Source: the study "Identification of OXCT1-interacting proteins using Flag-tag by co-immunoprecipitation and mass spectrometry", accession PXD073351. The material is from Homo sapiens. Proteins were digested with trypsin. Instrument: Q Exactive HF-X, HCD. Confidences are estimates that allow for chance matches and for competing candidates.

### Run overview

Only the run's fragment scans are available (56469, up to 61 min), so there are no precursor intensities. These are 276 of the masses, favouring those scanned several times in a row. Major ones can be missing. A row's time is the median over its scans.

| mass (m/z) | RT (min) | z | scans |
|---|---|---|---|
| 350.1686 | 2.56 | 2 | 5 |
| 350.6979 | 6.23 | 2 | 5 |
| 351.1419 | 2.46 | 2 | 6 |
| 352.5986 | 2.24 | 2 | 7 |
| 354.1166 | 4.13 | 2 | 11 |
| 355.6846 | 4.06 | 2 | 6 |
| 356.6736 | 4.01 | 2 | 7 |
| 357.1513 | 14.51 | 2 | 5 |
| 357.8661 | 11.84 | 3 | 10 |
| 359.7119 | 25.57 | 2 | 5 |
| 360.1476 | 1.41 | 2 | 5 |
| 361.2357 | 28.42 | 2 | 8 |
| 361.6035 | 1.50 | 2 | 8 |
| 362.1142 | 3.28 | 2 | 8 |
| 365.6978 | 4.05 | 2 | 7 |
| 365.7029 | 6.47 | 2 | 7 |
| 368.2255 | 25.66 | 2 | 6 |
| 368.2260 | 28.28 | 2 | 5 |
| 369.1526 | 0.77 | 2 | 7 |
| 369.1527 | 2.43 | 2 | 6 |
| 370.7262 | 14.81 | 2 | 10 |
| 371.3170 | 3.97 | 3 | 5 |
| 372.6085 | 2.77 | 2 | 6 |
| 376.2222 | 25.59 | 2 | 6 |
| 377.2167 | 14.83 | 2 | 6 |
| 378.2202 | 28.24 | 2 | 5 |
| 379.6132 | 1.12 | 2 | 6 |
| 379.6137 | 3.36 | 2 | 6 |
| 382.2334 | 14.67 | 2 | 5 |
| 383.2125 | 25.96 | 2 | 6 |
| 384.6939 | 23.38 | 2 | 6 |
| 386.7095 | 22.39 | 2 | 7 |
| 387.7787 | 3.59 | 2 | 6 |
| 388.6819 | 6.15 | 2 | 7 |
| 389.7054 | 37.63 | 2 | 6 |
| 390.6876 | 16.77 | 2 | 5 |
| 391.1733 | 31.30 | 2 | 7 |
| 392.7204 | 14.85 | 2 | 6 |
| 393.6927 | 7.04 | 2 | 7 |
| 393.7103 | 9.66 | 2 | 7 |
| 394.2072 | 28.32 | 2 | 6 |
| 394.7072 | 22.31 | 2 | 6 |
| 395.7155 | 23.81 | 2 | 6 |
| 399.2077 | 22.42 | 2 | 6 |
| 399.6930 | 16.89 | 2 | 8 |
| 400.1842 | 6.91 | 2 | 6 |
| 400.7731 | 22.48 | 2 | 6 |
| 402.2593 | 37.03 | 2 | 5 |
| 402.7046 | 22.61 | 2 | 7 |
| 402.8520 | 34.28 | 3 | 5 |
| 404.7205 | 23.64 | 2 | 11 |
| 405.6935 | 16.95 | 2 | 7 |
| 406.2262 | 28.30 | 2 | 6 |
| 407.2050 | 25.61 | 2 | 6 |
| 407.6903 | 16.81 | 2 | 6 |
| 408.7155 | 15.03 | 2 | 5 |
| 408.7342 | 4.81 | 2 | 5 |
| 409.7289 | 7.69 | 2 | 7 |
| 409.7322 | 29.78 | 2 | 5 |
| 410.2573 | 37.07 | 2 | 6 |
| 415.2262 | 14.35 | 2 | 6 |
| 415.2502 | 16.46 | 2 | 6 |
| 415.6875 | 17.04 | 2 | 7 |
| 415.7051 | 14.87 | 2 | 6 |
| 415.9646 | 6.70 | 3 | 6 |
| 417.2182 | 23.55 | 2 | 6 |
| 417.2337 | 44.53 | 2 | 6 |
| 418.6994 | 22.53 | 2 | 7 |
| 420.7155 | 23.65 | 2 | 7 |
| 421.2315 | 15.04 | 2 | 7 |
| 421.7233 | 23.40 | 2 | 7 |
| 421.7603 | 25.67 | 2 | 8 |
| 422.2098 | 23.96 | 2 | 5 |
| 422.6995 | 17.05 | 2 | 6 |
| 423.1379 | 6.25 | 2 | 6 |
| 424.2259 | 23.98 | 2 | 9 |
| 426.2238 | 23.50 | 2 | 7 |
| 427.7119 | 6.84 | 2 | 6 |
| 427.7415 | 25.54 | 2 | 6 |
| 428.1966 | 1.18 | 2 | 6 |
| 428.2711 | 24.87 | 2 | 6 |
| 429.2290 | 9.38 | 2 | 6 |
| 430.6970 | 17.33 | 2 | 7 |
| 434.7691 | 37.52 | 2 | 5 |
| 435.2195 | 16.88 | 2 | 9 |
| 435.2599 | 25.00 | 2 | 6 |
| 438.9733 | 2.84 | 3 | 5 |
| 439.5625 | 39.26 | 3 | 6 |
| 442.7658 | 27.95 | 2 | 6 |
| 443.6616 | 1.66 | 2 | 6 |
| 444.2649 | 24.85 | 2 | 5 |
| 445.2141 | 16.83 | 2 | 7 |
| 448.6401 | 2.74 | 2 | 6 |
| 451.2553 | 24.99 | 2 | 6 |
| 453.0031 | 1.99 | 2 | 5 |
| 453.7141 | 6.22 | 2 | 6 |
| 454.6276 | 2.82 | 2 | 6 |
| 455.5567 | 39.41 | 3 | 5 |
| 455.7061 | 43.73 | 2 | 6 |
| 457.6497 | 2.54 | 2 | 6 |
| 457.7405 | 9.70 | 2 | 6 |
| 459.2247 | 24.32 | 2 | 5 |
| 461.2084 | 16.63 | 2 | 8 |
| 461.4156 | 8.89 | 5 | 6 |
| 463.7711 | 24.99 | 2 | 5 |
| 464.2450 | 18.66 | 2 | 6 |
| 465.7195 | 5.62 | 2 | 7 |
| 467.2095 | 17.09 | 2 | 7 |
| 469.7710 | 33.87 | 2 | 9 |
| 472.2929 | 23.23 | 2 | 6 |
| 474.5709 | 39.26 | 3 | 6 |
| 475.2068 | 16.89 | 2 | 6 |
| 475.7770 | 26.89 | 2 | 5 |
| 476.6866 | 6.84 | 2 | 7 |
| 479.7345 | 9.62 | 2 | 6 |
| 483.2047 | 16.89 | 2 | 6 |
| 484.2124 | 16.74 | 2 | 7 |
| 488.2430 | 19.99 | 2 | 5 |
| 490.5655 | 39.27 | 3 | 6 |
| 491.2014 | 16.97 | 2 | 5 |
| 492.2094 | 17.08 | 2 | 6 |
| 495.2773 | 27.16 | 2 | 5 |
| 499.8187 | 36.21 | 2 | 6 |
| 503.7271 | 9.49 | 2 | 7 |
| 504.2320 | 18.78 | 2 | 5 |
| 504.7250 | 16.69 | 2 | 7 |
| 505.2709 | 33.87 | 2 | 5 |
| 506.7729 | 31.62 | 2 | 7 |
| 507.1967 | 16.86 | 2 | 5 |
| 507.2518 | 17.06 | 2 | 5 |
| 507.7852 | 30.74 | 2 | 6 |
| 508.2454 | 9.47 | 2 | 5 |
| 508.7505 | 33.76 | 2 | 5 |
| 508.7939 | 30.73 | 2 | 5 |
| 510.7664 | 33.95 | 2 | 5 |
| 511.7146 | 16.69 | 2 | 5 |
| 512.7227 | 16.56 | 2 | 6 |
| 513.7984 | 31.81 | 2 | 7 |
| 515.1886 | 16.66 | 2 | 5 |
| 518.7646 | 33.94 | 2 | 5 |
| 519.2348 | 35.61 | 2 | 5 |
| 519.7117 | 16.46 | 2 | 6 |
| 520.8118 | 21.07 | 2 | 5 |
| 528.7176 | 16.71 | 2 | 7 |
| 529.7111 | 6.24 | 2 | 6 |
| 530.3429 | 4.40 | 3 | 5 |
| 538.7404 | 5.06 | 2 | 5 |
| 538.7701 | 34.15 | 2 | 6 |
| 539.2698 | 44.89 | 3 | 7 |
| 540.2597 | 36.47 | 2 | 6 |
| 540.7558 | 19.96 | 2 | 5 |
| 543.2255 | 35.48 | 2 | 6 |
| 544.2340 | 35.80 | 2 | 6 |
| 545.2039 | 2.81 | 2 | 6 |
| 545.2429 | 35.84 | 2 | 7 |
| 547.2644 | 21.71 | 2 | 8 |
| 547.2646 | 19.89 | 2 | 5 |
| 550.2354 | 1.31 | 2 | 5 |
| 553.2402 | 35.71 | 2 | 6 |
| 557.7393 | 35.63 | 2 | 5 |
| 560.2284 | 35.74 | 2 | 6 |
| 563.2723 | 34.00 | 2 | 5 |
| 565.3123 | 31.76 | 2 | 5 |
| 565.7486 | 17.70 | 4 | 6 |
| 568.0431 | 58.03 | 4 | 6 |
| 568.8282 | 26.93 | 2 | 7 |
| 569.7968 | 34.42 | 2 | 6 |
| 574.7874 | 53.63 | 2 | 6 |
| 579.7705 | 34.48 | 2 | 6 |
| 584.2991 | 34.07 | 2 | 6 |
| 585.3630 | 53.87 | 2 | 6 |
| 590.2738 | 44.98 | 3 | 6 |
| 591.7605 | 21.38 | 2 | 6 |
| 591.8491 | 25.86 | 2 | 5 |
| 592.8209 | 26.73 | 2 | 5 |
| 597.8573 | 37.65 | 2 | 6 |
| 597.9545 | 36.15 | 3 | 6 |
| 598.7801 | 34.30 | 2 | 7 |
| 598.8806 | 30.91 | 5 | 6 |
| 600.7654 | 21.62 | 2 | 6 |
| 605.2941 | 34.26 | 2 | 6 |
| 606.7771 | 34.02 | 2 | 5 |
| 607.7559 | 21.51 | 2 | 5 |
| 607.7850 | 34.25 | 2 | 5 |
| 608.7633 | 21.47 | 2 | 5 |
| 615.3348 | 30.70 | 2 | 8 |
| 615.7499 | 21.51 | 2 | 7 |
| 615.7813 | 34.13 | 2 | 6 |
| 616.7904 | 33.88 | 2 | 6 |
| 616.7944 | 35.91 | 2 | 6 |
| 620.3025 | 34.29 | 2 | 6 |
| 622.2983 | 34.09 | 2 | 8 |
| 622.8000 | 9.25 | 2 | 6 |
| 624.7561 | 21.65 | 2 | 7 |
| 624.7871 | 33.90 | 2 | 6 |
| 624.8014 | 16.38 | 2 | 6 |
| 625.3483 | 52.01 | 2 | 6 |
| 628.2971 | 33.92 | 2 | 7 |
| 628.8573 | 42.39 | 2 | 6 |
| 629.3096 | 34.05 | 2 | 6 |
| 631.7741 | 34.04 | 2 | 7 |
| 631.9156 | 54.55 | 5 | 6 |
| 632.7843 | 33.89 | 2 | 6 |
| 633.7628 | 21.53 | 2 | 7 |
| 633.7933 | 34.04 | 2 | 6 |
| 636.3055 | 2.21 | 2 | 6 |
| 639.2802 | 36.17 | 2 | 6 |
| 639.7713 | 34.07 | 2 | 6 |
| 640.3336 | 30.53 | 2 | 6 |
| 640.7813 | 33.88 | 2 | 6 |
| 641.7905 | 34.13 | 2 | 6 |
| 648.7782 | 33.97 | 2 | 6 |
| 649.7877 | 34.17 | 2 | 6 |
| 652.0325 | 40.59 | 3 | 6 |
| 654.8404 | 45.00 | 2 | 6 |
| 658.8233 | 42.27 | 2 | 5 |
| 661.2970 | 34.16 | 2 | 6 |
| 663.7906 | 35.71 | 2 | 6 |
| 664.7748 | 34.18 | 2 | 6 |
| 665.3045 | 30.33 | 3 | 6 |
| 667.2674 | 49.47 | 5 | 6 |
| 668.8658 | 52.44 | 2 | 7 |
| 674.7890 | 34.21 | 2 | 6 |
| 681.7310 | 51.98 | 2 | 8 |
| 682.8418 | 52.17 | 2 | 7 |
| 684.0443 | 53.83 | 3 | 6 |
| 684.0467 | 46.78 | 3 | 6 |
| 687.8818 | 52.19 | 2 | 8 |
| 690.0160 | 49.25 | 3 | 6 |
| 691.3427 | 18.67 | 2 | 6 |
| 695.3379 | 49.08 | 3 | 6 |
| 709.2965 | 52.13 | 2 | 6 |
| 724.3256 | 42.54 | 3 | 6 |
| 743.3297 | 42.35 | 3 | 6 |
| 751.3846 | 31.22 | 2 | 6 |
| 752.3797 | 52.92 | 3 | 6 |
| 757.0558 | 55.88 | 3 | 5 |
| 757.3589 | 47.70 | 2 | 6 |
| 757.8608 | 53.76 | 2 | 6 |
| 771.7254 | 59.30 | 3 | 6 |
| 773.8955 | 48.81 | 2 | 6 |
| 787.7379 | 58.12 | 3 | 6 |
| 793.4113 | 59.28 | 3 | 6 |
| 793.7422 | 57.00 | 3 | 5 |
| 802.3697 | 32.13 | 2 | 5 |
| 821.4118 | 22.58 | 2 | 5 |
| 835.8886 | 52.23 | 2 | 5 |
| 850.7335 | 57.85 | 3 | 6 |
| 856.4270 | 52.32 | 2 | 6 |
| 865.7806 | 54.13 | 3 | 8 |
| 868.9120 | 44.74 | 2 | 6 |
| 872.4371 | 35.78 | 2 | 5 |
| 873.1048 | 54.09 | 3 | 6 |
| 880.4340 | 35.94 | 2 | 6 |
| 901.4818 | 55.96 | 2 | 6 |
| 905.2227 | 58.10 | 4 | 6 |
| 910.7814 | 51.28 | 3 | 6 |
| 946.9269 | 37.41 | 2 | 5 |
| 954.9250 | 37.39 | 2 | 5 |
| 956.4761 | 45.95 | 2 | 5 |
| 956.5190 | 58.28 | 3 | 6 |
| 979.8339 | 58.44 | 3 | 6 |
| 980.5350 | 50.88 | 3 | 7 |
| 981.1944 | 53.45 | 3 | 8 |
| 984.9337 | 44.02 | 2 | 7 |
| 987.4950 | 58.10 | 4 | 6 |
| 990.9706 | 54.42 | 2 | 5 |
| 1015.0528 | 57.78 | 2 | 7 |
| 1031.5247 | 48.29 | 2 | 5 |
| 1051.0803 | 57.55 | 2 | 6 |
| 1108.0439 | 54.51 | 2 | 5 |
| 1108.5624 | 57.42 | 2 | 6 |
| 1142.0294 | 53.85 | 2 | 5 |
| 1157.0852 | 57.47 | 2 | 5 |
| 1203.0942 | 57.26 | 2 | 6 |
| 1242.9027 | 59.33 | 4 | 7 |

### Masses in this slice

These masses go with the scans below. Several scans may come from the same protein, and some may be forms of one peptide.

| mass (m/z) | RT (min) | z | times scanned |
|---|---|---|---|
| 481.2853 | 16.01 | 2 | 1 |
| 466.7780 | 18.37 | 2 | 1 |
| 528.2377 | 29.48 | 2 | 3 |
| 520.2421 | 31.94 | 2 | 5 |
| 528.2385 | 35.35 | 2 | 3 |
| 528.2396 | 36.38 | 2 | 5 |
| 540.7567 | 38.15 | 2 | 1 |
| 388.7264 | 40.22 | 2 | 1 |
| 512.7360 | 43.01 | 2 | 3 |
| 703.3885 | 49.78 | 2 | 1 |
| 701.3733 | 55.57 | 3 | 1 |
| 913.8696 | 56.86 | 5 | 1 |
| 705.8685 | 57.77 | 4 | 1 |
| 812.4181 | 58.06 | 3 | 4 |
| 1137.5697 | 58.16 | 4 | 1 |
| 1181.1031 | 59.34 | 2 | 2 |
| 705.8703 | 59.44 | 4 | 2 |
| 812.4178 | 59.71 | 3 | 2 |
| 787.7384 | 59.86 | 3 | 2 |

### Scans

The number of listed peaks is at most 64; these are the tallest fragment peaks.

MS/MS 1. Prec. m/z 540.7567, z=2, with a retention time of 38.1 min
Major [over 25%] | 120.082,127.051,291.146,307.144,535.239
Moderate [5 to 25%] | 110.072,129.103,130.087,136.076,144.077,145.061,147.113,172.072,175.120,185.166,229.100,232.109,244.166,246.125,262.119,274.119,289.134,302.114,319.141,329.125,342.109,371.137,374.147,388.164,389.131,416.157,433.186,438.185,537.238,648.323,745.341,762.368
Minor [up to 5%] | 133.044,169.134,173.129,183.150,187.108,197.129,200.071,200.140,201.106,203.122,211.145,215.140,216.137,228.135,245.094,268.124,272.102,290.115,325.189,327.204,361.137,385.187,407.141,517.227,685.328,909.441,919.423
Annotation:
| m/z | ion |
|---|---|
| 147.113 | y1 +K |
| 307.144 | y2 +C(+57.02) |
| 438.185 | y3 +M |
| 535.239 | y4 +P |
| 268.124 | y4^2 |
| 648.323 | y5 +L |
| 762.368 | y6 +N |
| 909.441 | y7 +F |
| 172.072 | b1 +(+57.02)-N |
| 319.141 | b2 +F |
| 433.186 | b3 +N |
| 129.103 | y1-H2O |
| 130.087 | y1-NH3 |
| 289.134 | y2-H2O |
| 290.115 | y2-NH3 |
| 517.227 | y4-H2O |
| 745.341 | y6-NH3 |
| 302.114 | b2-NH3 |
| 416.157 | b3-NH3 |
| 144.077 | a1 |
| 291.146 | a2 |
| 183.150 | LP-CO internal |
| 200.140 | NL-CO internal |
| 201.106 | PM-CO internal |
| 211.145 | LP internal |
| 228.135 | NL internal |
| 229.100 | PM internal |
| 262.119 | FN internal |
| 325.189 | NLP internal |
| 389.131 | PMC(+57.02) internal |
| 120.082 | imm F |
| 133.044 | imm C(cam) |
Assignment: (+57.02)-NFNLPMC(+57.02)K
How sure: 0.85

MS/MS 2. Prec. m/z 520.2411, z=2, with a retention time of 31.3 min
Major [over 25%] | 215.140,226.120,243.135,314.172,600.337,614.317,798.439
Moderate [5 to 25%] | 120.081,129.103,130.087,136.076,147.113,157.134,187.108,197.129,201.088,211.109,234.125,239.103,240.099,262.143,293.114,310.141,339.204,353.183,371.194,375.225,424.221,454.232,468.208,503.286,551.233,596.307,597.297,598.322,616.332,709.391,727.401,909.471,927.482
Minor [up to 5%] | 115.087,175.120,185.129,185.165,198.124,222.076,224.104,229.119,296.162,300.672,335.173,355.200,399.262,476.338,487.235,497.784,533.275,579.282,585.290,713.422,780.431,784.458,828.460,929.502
Annotation: none
Assignment: no peptide assigned

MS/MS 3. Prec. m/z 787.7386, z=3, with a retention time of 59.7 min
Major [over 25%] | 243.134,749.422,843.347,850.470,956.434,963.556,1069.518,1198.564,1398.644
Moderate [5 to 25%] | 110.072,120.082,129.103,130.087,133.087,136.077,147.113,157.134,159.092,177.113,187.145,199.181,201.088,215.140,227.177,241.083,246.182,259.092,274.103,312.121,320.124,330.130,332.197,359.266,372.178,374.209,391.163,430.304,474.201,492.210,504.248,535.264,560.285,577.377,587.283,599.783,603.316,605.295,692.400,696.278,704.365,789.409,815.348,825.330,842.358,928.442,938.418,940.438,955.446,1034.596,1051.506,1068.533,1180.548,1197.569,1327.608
Annotation:
| m/z | ion |
|---|---|
| 147.113 | y1 +K |
| 246.182 | y2 +V |
| 359.266 | y3 +L |
| 430.304 | y4 +A |
| 577.377 | y5 +F |
| 692.400 | y6 +D |
| 749.422 | y7 +G |
| 850.470 | y8 +T |
| 963.556 | y9 +I |
| 1034.596 | y10 +A |
| 391.163 | b3 +EFN |
| 696.278 | b6 +GQ(-17.03)H |
| 843.347 | b7 +F |
| 956.434 | b8 +I |
| 1069.518 | b9 +L |
| 535.264 | b9^2 |
| 1198.564 | b10 +E |
| 599.783 | b10^2 |
| 1327.608 | b11 +E |
| 1398.644 | b12 +A |
| 129.103 | y1-H2O |
| 130.087 | y1-NH3 |
| 825.330 | b7-H2O |
| 938.418 | b8-H2O |
| 1051.506 | b9-H2O |
| 1180.548 | b10-H2O |
| 815.348 | a7 |
| 928.442 | a8 |
| 187.145 | IT-CO internal |
| 199.181 | IL-CO internal |
| 201.088 | EA internal |
| 215.140 | IT internal |
| 227.177 | IL internal |
| 241.083 | EE-H2O internal |
| 243.134 | LE internal |
| 259.092 | EE internal |
| 274.103 | TGD internal |
| 312.121 | EEA-H2O internal |
| 320.124 | GDF internal |
| 330.130 | EEA internal |
| 332.197 | FAL internal |
| 372.178 | LEE internal |
| 110.072 | imm H |
| 120.082 | imm F |
Assignment: EFNGQ(-17.03)HFILEEAITGDFALVK
How sure: 0.55
Alternative assignments: EFN(-17.03)GQHFILEEAITGDFALVK (0.15)
Positional isomers that this scan does not fully resolve.

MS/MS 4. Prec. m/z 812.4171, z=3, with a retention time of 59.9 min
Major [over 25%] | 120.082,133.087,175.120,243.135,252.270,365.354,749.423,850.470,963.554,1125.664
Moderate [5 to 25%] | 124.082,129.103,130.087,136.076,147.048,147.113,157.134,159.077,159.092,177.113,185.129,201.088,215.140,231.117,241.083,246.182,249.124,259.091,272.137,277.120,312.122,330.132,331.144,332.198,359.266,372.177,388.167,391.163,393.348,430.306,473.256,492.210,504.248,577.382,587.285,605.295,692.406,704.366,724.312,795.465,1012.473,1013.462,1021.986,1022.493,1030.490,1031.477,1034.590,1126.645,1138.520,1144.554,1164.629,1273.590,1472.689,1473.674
Annotation: none
Assignment: unknown

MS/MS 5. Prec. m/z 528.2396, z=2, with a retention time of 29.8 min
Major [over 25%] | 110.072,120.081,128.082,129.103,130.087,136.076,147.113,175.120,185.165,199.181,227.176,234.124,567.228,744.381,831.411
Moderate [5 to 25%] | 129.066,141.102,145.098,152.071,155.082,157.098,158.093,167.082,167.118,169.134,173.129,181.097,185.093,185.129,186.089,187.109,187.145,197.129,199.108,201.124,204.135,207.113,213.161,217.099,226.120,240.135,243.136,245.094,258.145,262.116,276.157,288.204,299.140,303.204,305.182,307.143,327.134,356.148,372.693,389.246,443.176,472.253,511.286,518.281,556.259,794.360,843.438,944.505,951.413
Annotation:
| m/z | ion |
|---|---|
| 147.113 | y1 +K |
| 307.143 | y2 +C(+57.02) |
| 567.228 | y4 +P(+15.99)M(+15.99) |
| 794.360 | y6 +NL |
| 262.116 | b2 +NF |
| 129.103 | y1-H2O |
| 130.087 | y1-NH3 |
| 245.094 | b2-NH3 |
| 234.124 | a2 |
| 120.081 | imm F |
Assignment: NFNLP(+15.99)M(+15.99)C(+57.02)K
How sure: 0.90

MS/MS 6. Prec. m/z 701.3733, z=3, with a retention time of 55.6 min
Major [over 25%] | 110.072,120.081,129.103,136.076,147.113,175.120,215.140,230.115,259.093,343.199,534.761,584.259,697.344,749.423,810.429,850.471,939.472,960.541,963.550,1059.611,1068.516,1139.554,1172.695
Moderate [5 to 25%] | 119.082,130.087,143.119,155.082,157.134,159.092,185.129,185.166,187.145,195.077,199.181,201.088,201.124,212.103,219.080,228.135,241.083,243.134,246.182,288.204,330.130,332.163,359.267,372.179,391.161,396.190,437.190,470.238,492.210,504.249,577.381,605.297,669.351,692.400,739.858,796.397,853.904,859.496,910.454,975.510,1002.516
Annotation:
| m/z | ion |
|---|---|
| 147.113 | y1 +K |
| 246.182 | y2 +V |
| 359.267 | y3 +L |
| 692.400 | y6 +DFA |
| 749.423 | y7 +G |
| 850.471 | y8 +T |
| 963.550 | y9 +I |
| 437.190 | b4 |
| 584.259 | b5 +F |
| 697.344 | b6 +I |
| 810.429 | b7 +L |
| 939.472 | b8 +E |
| 470.238 | b8^2 |
| 1068.516 | b9 +E |
| 534.761 | b9^2 |
| 1139.554 | b10 +A |
| 129.103 | y1-H2O |
| 130.087 | y1-NH3 |
| 669.351 | a6 |
| 157.134 | AI-CO internal |
| 185.129 | AI internal |
| 187.145 | IT-CO internal |
| 201.088 | EA internal |
| 215.140 | IT internal |
| 241.083 | EE-H2O internal |
| 243.134 | LE internal |
| 259.093 | EE internal |
| 330.130 | EEA internal |
| 343.199 | AITG internal |
| 372.179 | LEE internal |
| 391.161 | GDFA internal |
| 110.072 | imm H |
| 120.081 | imm F |
Assignment: NGQHFILEEAITGDFALVK
How sure: 0.99

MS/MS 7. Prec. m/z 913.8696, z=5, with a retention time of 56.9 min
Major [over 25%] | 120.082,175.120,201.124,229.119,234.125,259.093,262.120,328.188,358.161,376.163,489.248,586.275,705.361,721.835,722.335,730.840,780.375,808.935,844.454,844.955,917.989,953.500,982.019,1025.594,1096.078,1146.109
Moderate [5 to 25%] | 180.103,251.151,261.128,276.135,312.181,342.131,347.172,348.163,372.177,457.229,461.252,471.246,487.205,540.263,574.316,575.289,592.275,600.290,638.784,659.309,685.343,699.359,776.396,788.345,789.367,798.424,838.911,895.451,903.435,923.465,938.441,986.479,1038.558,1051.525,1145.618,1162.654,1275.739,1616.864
Annotation:
| m/z | ion |
|---|---|
| 175.120 | y1 +R |
| 312.181 | y2 +H |
| 574.316 | y4 +YV |
| 1025.594 | y8 |
| 1162.654 | y9 +H |
| 1275.739 | y10 +I |
| 1616.864 | y13 +PED |
| 808.935 | y13^2 |
| 844.454 | y14^2 +A |
| 917.989 | y15^2 +F |
| 953.500 | y16^2 +A |
| 982.019 | y17^2 +G |
| 1038.558 | y18^2 +I |
| 1096.078 | y19^2 +D |
| 1145.618 | y20^2 +V |
| 262.120 | b2 +NF |
| 376.163 | b3 +N |
| 489.248 | b4 +L |
| 838.911 | b15^2 |
| 903.435 | b16^2 +E |
| 798.424 | y6-NH3 |
| 730.840 | b13-H2O^2 |
| 780.375 | b14-H2O^2 |
| 234.125 | a2 |
| 461.252 | a4 |
| 201.124 | TV internal |
| 229.119 | VE internal |
| 251.151 | IH internal |
| 259.093 | EE internal |
| 276.135 | GAF internal |
| 328.188 | VVE internal |
| 342.131 | PED internal |
| 347.172 | GAFA internal |
| 358.161 | EVE internal |
| 372.177 | EEI internal |
| 457.229 | VEVE internal |
| 471.246 | VEEI internal |
| 487.205 | EVEE internal |
| 592.275 | PEDIH internal |
| 659.309 | PMC(+57.02)KAA internal |
| 705.361 | PEDIHI internal |
| 120.082 | imm F |
| 844.955 | y14^2 isotope |
| 1146.109 | y20^2 isotope |
Assignment: NFNLPMC(+57.02)KAAETTVVEVEEIVDIGAFAPEDIHIPQIYVHR
How sure: 0.99

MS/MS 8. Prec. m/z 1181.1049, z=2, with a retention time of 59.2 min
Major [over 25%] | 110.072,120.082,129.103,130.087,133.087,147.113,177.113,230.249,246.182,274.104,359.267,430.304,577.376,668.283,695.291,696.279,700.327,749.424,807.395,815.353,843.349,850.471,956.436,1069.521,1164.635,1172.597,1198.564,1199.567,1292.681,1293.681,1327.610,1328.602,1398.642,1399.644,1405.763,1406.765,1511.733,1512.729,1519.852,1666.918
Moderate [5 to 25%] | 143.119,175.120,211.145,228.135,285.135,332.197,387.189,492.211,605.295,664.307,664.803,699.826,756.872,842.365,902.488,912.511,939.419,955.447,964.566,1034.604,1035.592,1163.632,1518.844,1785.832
Annotation:
| m/z | ion |
|---|---|
| 147.113 | y1 +K |
| 246.182 | y2 +V |
| 359.267 | y3 +L |
| 430.304 | y4 +A |
| 577.376 | y5 +F |
| 749.424 | y7 +GD |
| 850.471 | y8 +T |
| 1034.604 | y10 +AI |
| 1163.632 | y11 +E |
| 1292.681 | y12 +E |
| 1405.763 | y13 +L |
| 1518.844 | y14 +I |
| 696.279 | b6 |
| 843.349 | b7 +F |
| 956.436 | b8 +I |
| 1069.521 | b9 +L |
| 1198.564 | b10 +E |
| 1327.610 | b11 +E |
| 664.307 | b11^2 |
| 1398.642 | b12 +A |
| 699.826 | b12^2 |
| 1511.733 | b13 +I |
| 129.103 | y1-H2O |
| 130.087 | y1-NH3 |
| 939.419 | b8-NH3 |
| 668.283 | a6 |
| 815.353 | a7 |
| 1172.597 | p-NH3^2 |
| 274.104 | TGD internal |
| 285.135 | HF internal |
| 332.197 | FAL internal |
| 387.189 | ITGD internal |
| 110.072 | imm H |
| 120.082 | imm F |
| 664.803 | b11^2 isotope |
| 1164.635 | y11 isotope |
| 1199.567 | b10 isotope |
| 1293.681 | y12 isotope |
| 1328.602 | b11 isotope |
| 1399.644 | b12 isotope |
| 1406.765 | y13 isotope |
Assignment: EFN(-17.03)GQHFILEEAITGDFALVK
How sure: 0.45
Alternative assignments: EFNGQ(-17.03)HFILEEAITGDFALVK (0.25)
Positional isomers that this scan does not fully resolve.

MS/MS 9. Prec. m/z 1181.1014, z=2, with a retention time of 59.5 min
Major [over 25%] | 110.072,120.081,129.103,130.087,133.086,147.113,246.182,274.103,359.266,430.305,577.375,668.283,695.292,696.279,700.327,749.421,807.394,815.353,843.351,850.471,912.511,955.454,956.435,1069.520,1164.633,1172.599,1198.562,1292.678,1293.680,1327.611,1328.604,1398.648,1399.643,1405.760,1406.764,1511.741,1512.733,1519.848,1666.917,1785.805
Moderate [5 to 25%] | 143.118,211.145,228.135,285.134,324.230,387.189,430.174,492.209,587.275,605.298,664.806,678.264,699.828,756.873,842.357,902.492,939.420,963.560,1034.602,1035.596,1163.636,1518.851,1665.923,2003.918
Relative to scan 6, the neutral mass is about 259.09 Da heavier. Recurring here: scan 6's y1, y2, y3, y7, y8 and y9. Moved by the same mass: that scan's b4 to 696.279 (b6 here), b5 to 843.351 (b7 here), b6 to 956.435 (b8 here), b7 to 1069.520 (b9 here), b8 to 1198.562 (b10 here).
Annotation:
| m/z | ion |
|---|---|
| 147.113 | y1 +K |
| 246.182 | y2 +V |
| 359.266 | y3 +L |
| 430.305 | y4 +A |
| 577.375 | y5 +F |
| 749.421 | y7 +GD |
| 850.471 | y8 +T |
| 963.560 | y9 +I |
| 1034.602 | y10 +A |
| 1163.636 | y11 +E |
| 1292.678 | y12 +E |
| 1405.760 | y13 +L |
| 1518.851 | y14 +I |
| 1665.923 | y15 +F |
| 696.279 | b6 |
| 843.351 | b7 +F |
| 956.435 | b8 +I |
| 1069.520 | b9 +L |
| 1198.562 | b10 +E |
| 1327.611 | b11 +E |
| 1398.648 | b12 +A |
| 699.828 | b12^2 |
| 1511.741 | b13 +I |
| 129.103 | y1-H2O |
| 130.087 | y1-NH3 |
| 430.174 | b4-H2O |
| 678.264 | b6-H2O |
| 939.420 | b8-NH3 |
| 668.283 | a6 |
| 815.353 | a7 |
| 1172.599 | p-NH3^2 |
| 274.103 | TGD internal |
| 285.134 | HF internal |
| 387.189 | ITGD internal |
| 110.072 | imm H |
| 120.081 | imm F |
| 700.327 | b12^2 isotope |
| 1164.633 | y11 isotope |
| 1293.680 | y12 isotope |
| 1328.604 | b11 isotope |
| 1399.643 | b12 isotope |
| 1512.733 | b13 isotope |
Assignment: EFNGQ(-17.03)HFILEEAITGDFALVK
How sure: 0.60
Alternative assignments: EFN(-17.03)GQHFILEEAITGDFALVK (0.10)
Positional isomers that this scan does not fully resolve.

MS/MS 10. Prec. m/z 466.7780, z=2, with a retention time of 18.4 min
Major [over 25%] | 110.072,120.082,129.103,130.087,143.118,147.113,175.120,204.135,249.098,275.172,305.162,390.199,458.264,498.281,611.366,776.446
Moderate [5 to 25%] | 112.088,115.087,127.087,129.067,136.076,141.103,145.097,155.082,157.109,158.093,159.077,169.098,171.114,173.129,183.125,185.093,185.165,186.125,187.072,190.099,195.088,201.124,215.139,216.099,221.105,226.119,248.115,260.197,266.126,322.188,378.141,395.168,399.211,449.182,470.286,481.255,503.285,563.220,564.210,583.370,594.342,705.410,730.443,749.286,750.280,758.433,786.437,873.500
Annotation:
| m/z | ion |
|---|---|
| 175.120 | y1 +R |
| 322.188 | y2 +F |
| 705.410 | y6 |
| 776.446 | y7 +A |
| 399.211 | b4 |
| 498.281 | b5 +V |
| 611.366 | b6 +I |
| 758.433 | b7 +F |
| 157.109 | y1-H2O |
| 158.093 | y1-NH3 |
| 305.162 | y2-NH3 |
| 481.255 | b5-NH3 |
| 594.342 | b6-NH3 |
| 470.286 | a5 |
| 583.370 | a6 |
| 730.443 | a7 |
| 458.264 | p-NH3^2 |
| 112.088 | imm R-NH3 |
| 120.082 | imm F |
Assignment: RAGNVIFR
How sure: 0.99

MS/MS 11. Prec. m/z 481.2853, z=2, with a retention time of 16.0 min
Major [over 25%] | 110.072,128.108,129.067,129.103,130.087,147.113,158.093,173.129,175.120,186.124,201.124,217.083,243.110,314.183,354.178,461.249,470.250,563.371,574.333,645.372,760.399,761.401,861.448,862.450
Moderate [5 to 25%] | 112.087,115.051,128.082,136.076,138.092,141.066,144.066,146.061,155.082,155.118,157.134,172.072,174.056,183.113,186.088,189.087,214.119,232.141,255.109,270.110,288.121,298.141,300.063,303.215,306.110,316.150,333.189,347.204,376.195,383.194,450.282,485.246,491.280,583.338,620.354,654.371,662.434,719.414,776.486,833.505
Annotation:
| m/z | ion |
|---|---|
| 147.113 | y1 +K |
| 303.215 | y2 +R |
| 450.282 | y3 +F |
| 563.371 | y4 +I |
| 662.434 | y5 +V |
| 776.486 | y6 +N |
| 833.505 | y7 +G |
| 129.067 | b1 +(+57.02)-A |
| 186.088 | b2 +G |
| 129.103 | y1-H2O |
| 130.087 | y1-NH3 |
| 158.093 | a2 |
| 112.087 | imm R-NH3 |
Assignment: (+57.02)-AGNVIFRK
How sure: 0.85

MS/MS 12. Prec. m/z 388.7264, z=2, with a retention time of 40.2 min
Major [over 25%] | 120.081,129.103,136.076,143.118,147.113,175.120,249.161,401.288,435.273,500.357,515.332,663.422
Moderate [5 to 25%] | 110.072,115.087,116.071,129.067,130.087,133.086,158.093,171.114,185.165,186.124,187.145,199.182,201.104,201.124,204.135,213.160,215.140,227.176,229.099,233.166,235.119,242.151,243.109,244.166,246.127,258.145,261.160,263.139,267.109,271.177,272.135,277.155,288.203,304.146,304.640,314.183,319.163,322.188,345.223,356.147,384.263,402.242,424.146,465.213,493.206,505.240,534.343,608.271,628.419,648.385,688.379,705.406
Against scan 10, the neutral mass is about 156.10 Da lighter. Recurring here: scan 10's y1, y2 and y6. Shifted by that mass: that scan's b4 to 243.109 (b3 here).
Annotation:
| m/z | ion |
|---|---|
| 175.120 | y1 +R |
| 322.188 | y2 +F |
| 435.273 | y3 +I |
| 534.343 | y4 +V |
| 648.385 | y5 +N |
| 705.406 | y6 +G |
| 129.067 | b2 +AG |
| 243.109 | b3 +N |
| 158.093 | y1-NH3 |
| 688.379 | y6-NH3 |
| 120.081 | imm F |
Assignment: AGNVIFR
How sure: 0.99

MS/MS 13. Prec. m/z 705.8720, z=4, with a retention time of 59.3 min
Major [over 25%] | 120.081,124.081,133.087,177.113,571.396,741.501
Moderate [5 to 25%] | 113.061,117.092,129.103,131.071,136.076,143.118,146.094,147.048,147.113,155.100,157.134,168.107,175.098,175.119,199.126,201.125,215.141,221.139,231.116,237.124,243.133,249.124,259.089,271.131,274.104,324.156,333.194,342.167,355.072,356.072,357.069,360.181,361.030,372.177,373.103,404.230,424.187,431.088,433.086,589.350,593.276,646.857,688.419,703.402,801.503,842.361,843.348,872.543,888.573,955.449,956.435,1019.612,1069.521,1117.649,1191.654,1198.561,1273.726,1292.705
Annotation:
| m/z | ion |
|---|---|
| 147.113 | y1 +K |
| 333.194 | y2 +W |
| 404.230 | y3 +A |
| 589.350 | y4 +K(+57.02) |
| 688.419 | y5 +V |
| 801.503 | y6 +L |
| 872.543 | y7 +A |
| 1019.612 | y8 +F |
| 1191.654 | y10 +GD |
| 1292.705 | y11 +T |
| 646.857 | y11^2 |
| 703.402 | y12^2 +I |
| 129.103 | y1-H2O |
| 842.361 | b7-H2O |
| 843.348 | b7-NH3 |
| 955.449 | b8-H2O |
| 956.435 | b8-NH3 |
| 1069.521 | b9-NH3 |
| 1198.561 | b10-NH3 |
| 249.124 | a2 |
| 274.104 | TGD internal |
| 372.177 | LEE internal |
| 120.081 | imm F |
Assignment: EFNGQHFILEEAITGDFALVK(+57.02)AWK
How sure: 0.40

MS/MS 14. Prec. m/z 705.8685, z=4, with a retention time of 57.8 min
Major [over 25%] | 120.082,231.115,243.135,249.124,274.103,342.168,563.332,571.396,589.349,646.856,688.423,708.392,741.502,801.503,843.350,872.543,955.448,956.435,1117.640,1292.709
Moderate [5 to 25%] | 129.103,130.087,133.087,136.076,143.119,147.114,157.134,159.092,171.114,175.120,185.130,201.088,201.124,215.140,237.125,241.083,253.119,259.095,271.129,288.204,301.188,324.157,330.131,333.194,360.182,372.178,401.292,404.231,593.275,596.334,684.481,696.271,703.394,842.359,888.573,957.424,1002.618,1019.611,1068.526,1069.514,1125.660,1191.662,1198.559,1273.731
Annotation:
| m/z | ion |
|---|---|
| 147.114 | y1 +K |
| 333.194 | y2 +W |
| 404.231 | y3 +A |
| 589.349 | y4 +K(+57.02) |
| 688.423 | y5 +V |
| 801.503 | y6 +L |
| 872.543 | y7 +A |
| 1019.611 | y8 +F |
| 1191.662 | y10 +GD |
| 596.334 | y10^2 |
| 1292.709 | y11 +T |
| 646.856 | y11^2 |
| 703.394 | y12^2 +I |
| 129.103 | y1-H2O |
| 130.087 | y1-NH3 |
| 696.271 | b6-NH3 |
| 842.359 | b7-H2O |
| 843.350 | b7-NH3 |
| 955.448 | b8-H2O |
| 956.435 | b8-NH3 |
| 1068.526 | b9-H2O |
| 1069.514 | b9-NH3 |
| 1198.559 | b10-NH3 |
| 249.124 | a2 |
| 157.134 | AI-CO internal |
| 185.130 | AI internal |
| 201.088 | EA internal |
| 215.140 | IT internal |
| 241.083 | EE-H2O internal |
| 243.135 | LE internal |
| 259.095 | EE internal |
| 274.103 | TGD internal |
| 330.131 | EEA internal |
| 372.178 | LEE internal |
| 120.082 | imm F |
| 159.092 | imm W |
Assignment: EFNGQHFILEEAITGDFALVK(+57.02)AWK
How sure: 0.40

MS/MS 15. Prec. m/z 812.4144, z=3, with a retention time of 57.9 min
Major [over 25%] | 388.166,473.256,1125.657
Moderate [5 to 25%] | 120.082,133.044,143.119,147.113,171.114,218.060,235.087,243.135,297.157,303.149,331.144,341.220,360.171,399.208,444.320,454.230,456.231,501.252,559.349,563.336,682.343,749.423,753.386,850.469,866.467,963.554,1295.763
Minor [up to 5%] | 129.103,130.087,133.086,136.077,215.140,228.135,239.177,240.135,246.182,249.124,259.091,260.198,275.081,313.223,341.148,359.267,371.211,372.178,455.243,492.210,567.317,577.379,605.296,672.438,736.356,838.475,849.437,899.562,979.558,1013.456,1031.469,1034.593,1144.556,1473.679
Annotation:
| m/z | ion |
|---|---|
| 147.113 | y1 +K |
| 246.182 | y2 +V |
| 359.267 | y3 +L |
| 577.379 | y5 +FA |
| 749.423 | y7 +GD |
| 850.469 | y8 +T |
| 963.554 | y9 +I |
| 1034.593 | y10 +A |
| 129.103 | y1-H2O |
| 130.087 | y1-NH3 |
| 1013.456 | b8-NH3 |
| 120.082 | imm F |
Assignment: (+57.02)-EFNGQHFILEEAITGDFALVK
How sure: 0.35

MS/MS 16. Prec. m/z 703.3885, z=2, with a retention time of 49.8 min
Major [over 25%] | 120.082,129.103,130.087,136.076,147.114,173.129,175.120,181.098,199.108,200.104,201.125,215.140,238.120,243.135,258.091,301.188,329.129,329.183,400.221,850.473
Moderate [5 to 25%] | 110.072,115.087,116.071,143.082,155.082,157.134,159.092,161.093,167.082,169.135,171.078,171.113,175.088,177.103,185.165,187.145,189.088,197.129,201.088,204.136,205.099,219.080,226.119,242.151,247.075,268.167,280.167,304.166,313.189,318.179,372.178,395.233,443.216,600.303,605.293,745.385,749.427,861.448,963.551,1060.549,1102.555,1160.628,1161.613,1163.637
Compared with scan 6, the neutral mass is about 696.34 Da lighter. Recurring here: that scan's y1, y7, y8 and y9. Shifted by that mass: that scan's b8 to 243.135 (b2 here), b9 to 372.178 (b3 here), b10 to 443.216 (b4 here).
Annotation:
| m/z | ion |
|---|---|
| 147.114 | y1 +K |
| 749.427 | y7 |
| 850.473 | y8 +T |
| 963.551 | y9 +I |
| 1163.637 | y11 +EA |
| 243.135 | b2 +LE |
| 372.178 | b3 +E |
| 443.216 | b4 +A |
| 129.103 | y1-H2O |
| 130.087 | y1-NH3 |
| 215.140 | a2 |
| 120.082 | imm F |
Assignment: LEEAITGDFALVK
How sure: 0.99

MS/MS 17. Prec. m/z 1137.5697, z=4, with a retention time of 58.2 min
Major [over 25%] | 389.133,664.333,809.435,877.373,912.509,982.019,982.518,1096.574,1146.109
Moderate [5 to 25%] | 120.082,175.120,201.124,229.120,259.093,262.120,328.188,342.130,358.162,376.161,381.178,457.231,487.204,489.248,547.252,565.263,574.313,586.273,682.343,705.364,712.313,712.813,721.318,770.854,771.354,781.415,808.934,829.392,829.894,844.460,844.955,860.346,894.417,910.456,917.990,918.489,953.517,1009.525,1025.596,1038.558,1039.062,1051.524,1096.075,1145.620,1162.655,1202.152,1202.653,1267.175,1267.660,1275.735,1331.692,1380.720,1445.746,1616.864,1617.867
Annotation:
| m/z | ion |
|---|---|
| 175.120 | y1 +R |
| 574.313 | y4 +YVH |
| 912.509 | y7 +PQI |
| 1025.596 | y8 +I |
| 1162.655 | y9 +H |
| 1275.735 | y10 +I |
| 1616.864 | y13 +PED |
| 808.934 | y13^2 |
| 844.460 | y14^2 +A |
| 917.990 | y15^2 +F |
| 953.517 | y16^2 +A |
| 982.019 | y17^2 +G |
| 1038.558 | y18^2 +I |
| 1096.075 | y19^2 +D |
| 1145.620 | y20^2 +V |
| 1202.152 | y21^2 +I |
| 1380.720 | y24^2 +VEE |
| 262.120 | b2 +NF |
| 376.161 | b3 +N |
| 489.248 | b4 +L |
| 877.373 | b7 +PMC(+57.02) |
| 860.346 | b7-NH3 |
| 201.124 | TV internal |
| 229.120 | VE internal |
| 259.093 | EE internal |
| 328.188 | VVE internal |
| 342.130 | PED internal |
| 358.162 | EVE internal |
| 389.133 | PMC(+57.02) internal |
| 457.231 | VEVE internal |
| 487.204 | EVEE internal |
| 705.364 | PEDIHI internal |
| 120.082 | imm F |
| 809.435 | y13^2 isotope |
| 844.955 | y14^2 isotope |
| 918.489 | y15^2 isotope |
| 982.518 | y17^2 isotope |
| 1039.062 | y18^2 isotope |
| 1096.574 | y19^2 isotope |
| 1202.653 | y21^2 isotope |
| 1617.867 | y13 isotope |
Assignment: NFNLPMC(+57.02)KAAET(-18.01)TVVEVEEIVDIGAFAPEDIHIPQIYVHR
How sure: 0.25
Alternative assignments: NFNLPMC(+57.02)KAAETT(-18.01)VVEVEEIVDIGAFAPEDIHIPQIYVHR (0.25); NFNLPMC(+57.02)KAAE(-18.01)TTVVEVEEIVDIGAFAPEDIHIPQIYVHR (0.15); NFNLPMC(+57.02)KAAETTVVE(-18.01)VEEIVDIGAFAPEDIHIPQIYVHR (0.15)
Positional isomers that this scan does not fully resolve.

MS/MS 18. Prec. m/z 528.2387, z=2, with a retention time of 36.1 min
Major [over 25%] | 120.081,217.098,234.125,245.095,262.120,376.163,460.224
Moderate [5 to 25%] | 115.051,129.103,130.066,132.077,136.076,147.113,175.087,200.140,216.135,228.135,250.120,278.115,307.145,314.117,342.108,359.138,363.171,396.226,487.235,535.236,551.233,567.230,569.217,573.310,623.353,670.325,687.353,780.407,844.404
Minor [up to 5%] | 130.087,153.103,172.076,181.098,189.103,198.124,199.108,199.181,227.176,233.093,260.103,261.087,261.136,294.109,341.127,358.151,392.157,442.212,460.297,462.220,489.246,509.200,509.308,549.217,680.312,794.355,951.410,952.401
Same precursor as scan 5, but 6 min later. A modification may sit on another residue here, which would move the fragments between the two sites. The peaks in common include that scan's b2, y1, y2, y4 and y6.
Annotation:
| m/z | ion |
|---|---|
| 147.113 | y1 +K |
| 307.145 | y2 +C(+57.02) |
| 567.230 | y4 +PM(+31.99) |
| 680.312 | y5 +L |
| 794.355 | y6 +N |
| 262.120 | b2 +NF |
| 376.163 | b3 +N |
| 489.246 | b4 +L |
| 129.103 | y1-H2O |
| 130.087 | y1-NH3 |
| 549.217 | y4-H2O |
| 245.095 | b2-NH3 |
| 358.151 | b3-H2O |
| 359.138 | b3-NH3 |
| 234.125 | a2 |
| 200.140 | NL-CO internal |
| 228.135 | NL internal |
| 120.081 | imm F |
Assignment: NFNLPM(+31.99)C(+57.02)K
How sure: 0.90

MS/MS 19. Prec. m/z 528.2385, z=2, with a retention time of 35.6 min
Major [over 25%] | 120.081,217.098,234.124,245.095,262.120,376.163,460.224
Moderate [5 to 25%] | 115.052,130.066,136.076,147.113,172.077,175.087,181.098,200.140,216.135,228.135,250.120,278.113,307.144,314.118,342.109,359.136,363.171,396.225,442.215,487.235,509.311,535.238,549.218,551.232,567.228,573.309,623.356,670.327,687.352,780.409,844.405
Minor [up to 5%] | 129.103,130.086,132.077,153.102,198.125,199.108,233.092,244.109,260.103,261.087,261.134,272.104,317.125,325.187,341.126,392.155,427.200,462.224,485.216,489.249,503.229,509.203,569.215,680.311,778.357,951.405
The same precursor as scan 5, but 6 min later. Recurring here: scan 5's b2, y1, y2 and y4.
Annotation:
| m/z | ion |
|---|---|
| 147.113 | y1 +K |
| 307.144 | y2 +C(+57.02) |
| 567.228 | y4 +P(+15.99)M(+15.99) |
| 680.311 | y5 +L |
| 262.120 | b2 +NF |
| 376.163 | b3 +N |
| 489.249 | b4 +L |
| 129.103 | y1-H2O |
| 130.086 | y1-NH3 |
| 503.229 | y4-CH4SO |
| 549.218 | y4-H2O |
| 244.109 | b2-H2O |
| 245.095 | b2-NH3 |
| 359.136 | b3-NH3 |
| 234.124 | a2 |
| 200.140 | NL-CO internal |
| 228.135 | NL internal |
| 120.081 | imm F |
Assignment: NFNLP(+15.99)M(+15.99)C(+57.02)K
How sure: 0.90

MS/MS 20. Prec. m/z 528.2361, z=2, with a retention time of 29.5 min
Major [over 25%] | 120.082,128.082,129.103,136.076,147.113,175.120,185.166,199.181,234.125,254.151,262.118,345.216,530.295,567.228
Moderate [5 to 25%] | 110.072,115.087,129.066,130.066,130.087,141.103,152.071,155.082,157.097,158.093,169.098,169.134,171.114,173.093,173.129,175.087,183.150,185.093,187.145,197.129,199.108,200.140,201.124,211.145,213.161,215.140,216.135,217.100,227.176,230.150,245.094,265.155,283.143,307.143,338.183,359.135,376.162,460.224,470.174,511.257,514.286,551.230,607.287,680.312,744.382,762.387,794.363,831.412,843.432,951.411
Same precursor as scan 18, but 7 min earlier. Shared peaks include scan 18's b2, b3, y1, y2, y4, y5 and y6.
Annotation:
| m/z | ion |
|---|---|
| 147.113 | y1 +K |
| 307.143 | y2 +C(+57.02) |
| 470.174 | y3 +M(+31.99) |
| 567.228 | y4 +P |
| 680.312 | y5 +L |
| 794.363 | y6 +N |
| 262.118 | b2 +NF |
| 376.162 | b3 +N |
| 129.103 | y1-H2O |
| 130.087 | y1-NH3 |
| 245.094 | b2-NH3 |
| 359.135 | b3-NH3 |
| 234.125 | a2 |
| 120.082 | imm F |
Assignment: NFNLPM(+31.99)C(+57.02)K
How sure: 0.90

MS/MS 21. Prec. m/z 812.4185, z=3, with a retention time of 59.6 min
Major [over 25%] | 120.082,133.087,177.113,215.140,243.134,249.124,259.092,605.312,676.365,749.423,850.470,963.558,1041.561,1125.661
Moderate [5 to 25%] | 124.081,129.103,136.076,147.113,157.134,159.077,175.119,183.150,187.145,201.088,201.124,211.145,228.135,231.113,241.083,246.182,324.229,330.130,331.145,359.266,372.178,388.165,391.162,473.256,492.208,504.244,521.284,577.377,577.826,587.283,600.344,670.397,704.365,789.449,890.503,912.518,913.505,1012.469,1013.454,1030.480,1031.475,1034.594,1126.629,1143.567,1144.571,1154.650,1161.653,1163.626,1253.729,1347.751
Against scan 6, the neutral mass is about 333.14 Da heavier. The peaks in common include scan 6's y1, y2, y3, y7, y8 and y9. Moved by the same mass: scan 6's b6 to 1030.480 (b8 here), b7 to 1143.567 (b9 here).
Annotation:
| m/z | ion |
|---|---|
| 147.113 | y1 +K |
| 246.182 | y2 +V |
| 359.266 | y3 +L |
| 577.377 | y5 +FA |
| 749.423 | y7 +GD |
| 850.470 | y8 +T |
| 963.558 | y9 +I |
| 1034.594 | y10 +A |
| 1163.626 | y11 +E |
| 391.162 | b3 +EFN |
| 1030.480 | b8 |
| 1143.567 | b9 +L |
| 129.103 | y1-H2O |
| 1012.469 | b8-H2O |
| 1013.454 | b8-NH3 |
| 249.124 | a2 |
| 330.130 | EEA internal |
| 372.178 | LEE internal |
| 120.082 | imm F |
| 1031.475 | b8 isotope |
| 1144.571 | b9 isotope |
Assignment: EFNGQH(+57.02)FILEEAITGDFALVK
How sure: 0.55
Alternative assignments: (+57.02)-EFNGQHFILEEAITGDFALVK (0.10); E(+57.02)FNGQHFILEEAITGDFALVK (0.05)
Positional isomers that this scan does not fully resolve.

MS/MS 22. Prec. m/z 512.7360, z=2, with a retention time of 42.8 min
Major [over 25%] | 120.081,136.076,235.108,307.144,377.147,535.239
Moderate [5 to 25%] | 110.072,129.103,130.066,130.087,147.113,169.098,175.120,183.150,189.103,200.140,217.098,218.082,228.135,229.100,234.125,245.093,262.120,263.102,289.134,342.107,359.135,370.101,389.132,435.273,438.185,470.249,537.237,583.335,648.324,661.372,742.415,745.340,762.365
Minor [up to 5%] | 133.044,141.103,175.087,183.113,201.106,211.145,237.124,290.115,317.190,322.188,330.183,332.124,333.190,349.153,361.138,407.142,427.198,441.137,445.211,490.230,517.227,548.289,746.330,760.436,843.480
Against scan 1, the neutral mass is about 56.04 Da lighter. Shared peaks include scan 1's y1, y2, y3, y4, y5 and y6. Shifted by that mass: scan 1's b2 to 263.102, b3 to 377.147.
Annotation:
| m/z | ion |
|---|---|
| 147.113 | y1 +K |
| 307.144 | y2 +C(+57.02) |
| 438.185 | y3 +M |
| 535.239 | y4 +P |
| 648.324 | y5 +L |
| 762.365 | y6 +N |
| 263.102 | b2 +N(+0.98)F |
| 377.147 | b3 +N |
| 490.230 | b4 +L |
| 129.103 | y1-H2O |
| 130.087 | y1-NH3 |
| 289.134 | y2-H2O |
| 290.115 | y2-NH3 |
| 517.227 | y4-H2O |
| 745.340 | y6-NH3 |
| 245.093 | b2-H2O |
| 359.135 | b3-H2O |
| 235.108 | a2 |
| 349.153 | a3 |
| 183.150 | LP-CO internal |
| 200.140 | NL-CO internal |
| 201.106 | PM-CO internal |
| 211.145 | LP internal |
| 228.135 | NL internal |
| 229.100 | PM internal |
| 234.125 | FN-CO internal |
| 262.120 | FN internal |
| 389.132 | PMC(+57.02) internal |
| 120.081 | imm F |
| 133.044 | imm C(cam) |
Assignment: N(+0.98)FNLPMC(+57.02)K
How sure: 0.98

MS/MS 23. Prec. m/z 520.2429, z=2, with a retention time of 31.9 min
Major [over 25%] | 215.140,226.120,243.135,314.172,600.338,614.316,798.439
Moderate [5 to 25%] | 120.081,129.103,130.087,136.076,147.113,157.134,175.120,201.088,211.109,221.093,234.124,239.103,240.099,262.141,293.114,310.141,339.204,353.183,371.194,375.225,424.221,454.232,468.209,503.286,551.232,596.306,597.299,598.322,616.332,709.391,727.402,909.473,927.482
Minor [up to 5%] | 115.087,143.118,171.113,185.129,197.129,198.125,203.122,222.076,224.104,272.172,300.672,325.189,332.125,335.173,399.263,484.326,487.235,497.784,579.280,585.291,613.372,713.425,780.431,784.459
Annotation: none
Assignment: unassigned

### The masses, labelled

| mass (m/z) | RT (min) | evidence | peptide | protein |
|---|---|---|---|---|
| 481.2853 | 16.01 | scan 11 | (+57.02)-AGNVIFRK | OXCT1 |
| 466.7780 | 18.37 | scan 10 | RAGNVIFR | OXCT1 |
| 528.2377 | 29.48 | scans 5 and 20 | NFNLP(+15.99)M(+15.99)C(+57.02)K | OXCT1 |
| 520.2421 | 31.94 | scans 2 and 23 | unassigned | - |
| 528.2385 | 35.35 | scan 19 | NFNLP(+15.99)M(+15.99)C(+57.02)K | OXCT1 |
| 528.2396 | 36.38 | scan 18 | NFNLPM(+31.99)C(+57.02)K | OXCT1 |
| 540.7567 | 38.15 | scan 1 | (+57.02)-NFNLPMC(+57.02)K | OXCT1 |
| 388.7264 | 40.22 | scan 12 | AGNVIFR | OXCT1 |
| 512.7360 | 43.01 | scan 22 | N(+0.98)FNLPMC(+57.02)K | OXCT1 |
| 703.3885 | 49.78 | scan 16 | LEEAITGDFALVK | OXCT1 |
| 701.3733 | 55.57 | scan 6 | NGQHFILEEAITGDFALVK | OXCT1 |
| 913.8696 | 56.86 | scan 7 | NFNLPMC(+57.02)KAAETTVVEVEEIVDIGAFAPEDIHIPQIYVHR | OXCT1 |
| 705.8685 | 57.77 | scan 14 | EFNGQHFILEEAITGDFALVK(+57.02)AWK (only a guess) | OXCT1, if the peptide is right |
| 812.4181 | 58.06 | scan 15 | (+57.02)-EFNGQHFILEEAITGDFALVK (only a guess) | OXCT1, if the peptide is right |
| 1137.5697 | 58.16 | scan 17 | NFNLPMC(+57.02)KAAET(-18.01)TVVEVEEIVDIGAFAPEDIHIPQIYVHR (only a guess) | OXCT1, if the peptide is right |
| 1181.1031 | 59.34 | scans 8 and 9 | EFNGQ(-17.03)HFILEEAITGDFALVK (uncertain) | OXCT1, if the peptide is right |
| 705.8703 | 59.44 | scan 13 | EFNGQHFILEEAITGDFALVK(+57.02)AWK (only a guess) | OXCT1, if the peptide is right |
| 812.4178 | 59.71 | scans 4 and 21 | EFNGQH(+57.02)FILEEAITGDFALVK (uncertain) | OXCT1, if the peptide is right |
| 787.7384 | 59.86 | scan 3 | EFNGQ(-17.03)HFILEEAITGDFALVK (uncertain) | OXCT1, if the peptide is right |

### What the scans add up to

- Scans 1, 5, 6, 7, 10, 11, 12, 16, 18, 19, 20 and 22: 7 peptides of Succinyl-CoA:3-ketoacid coenzyme A transferase 1, mitochondrial (OXCT1, P55809). These scans cover residues 193-211, 217-225 and 229-268 of its 520 residues. Scans 3, 8, 9, 13, 14, 15, 17 and 21 may belong here too.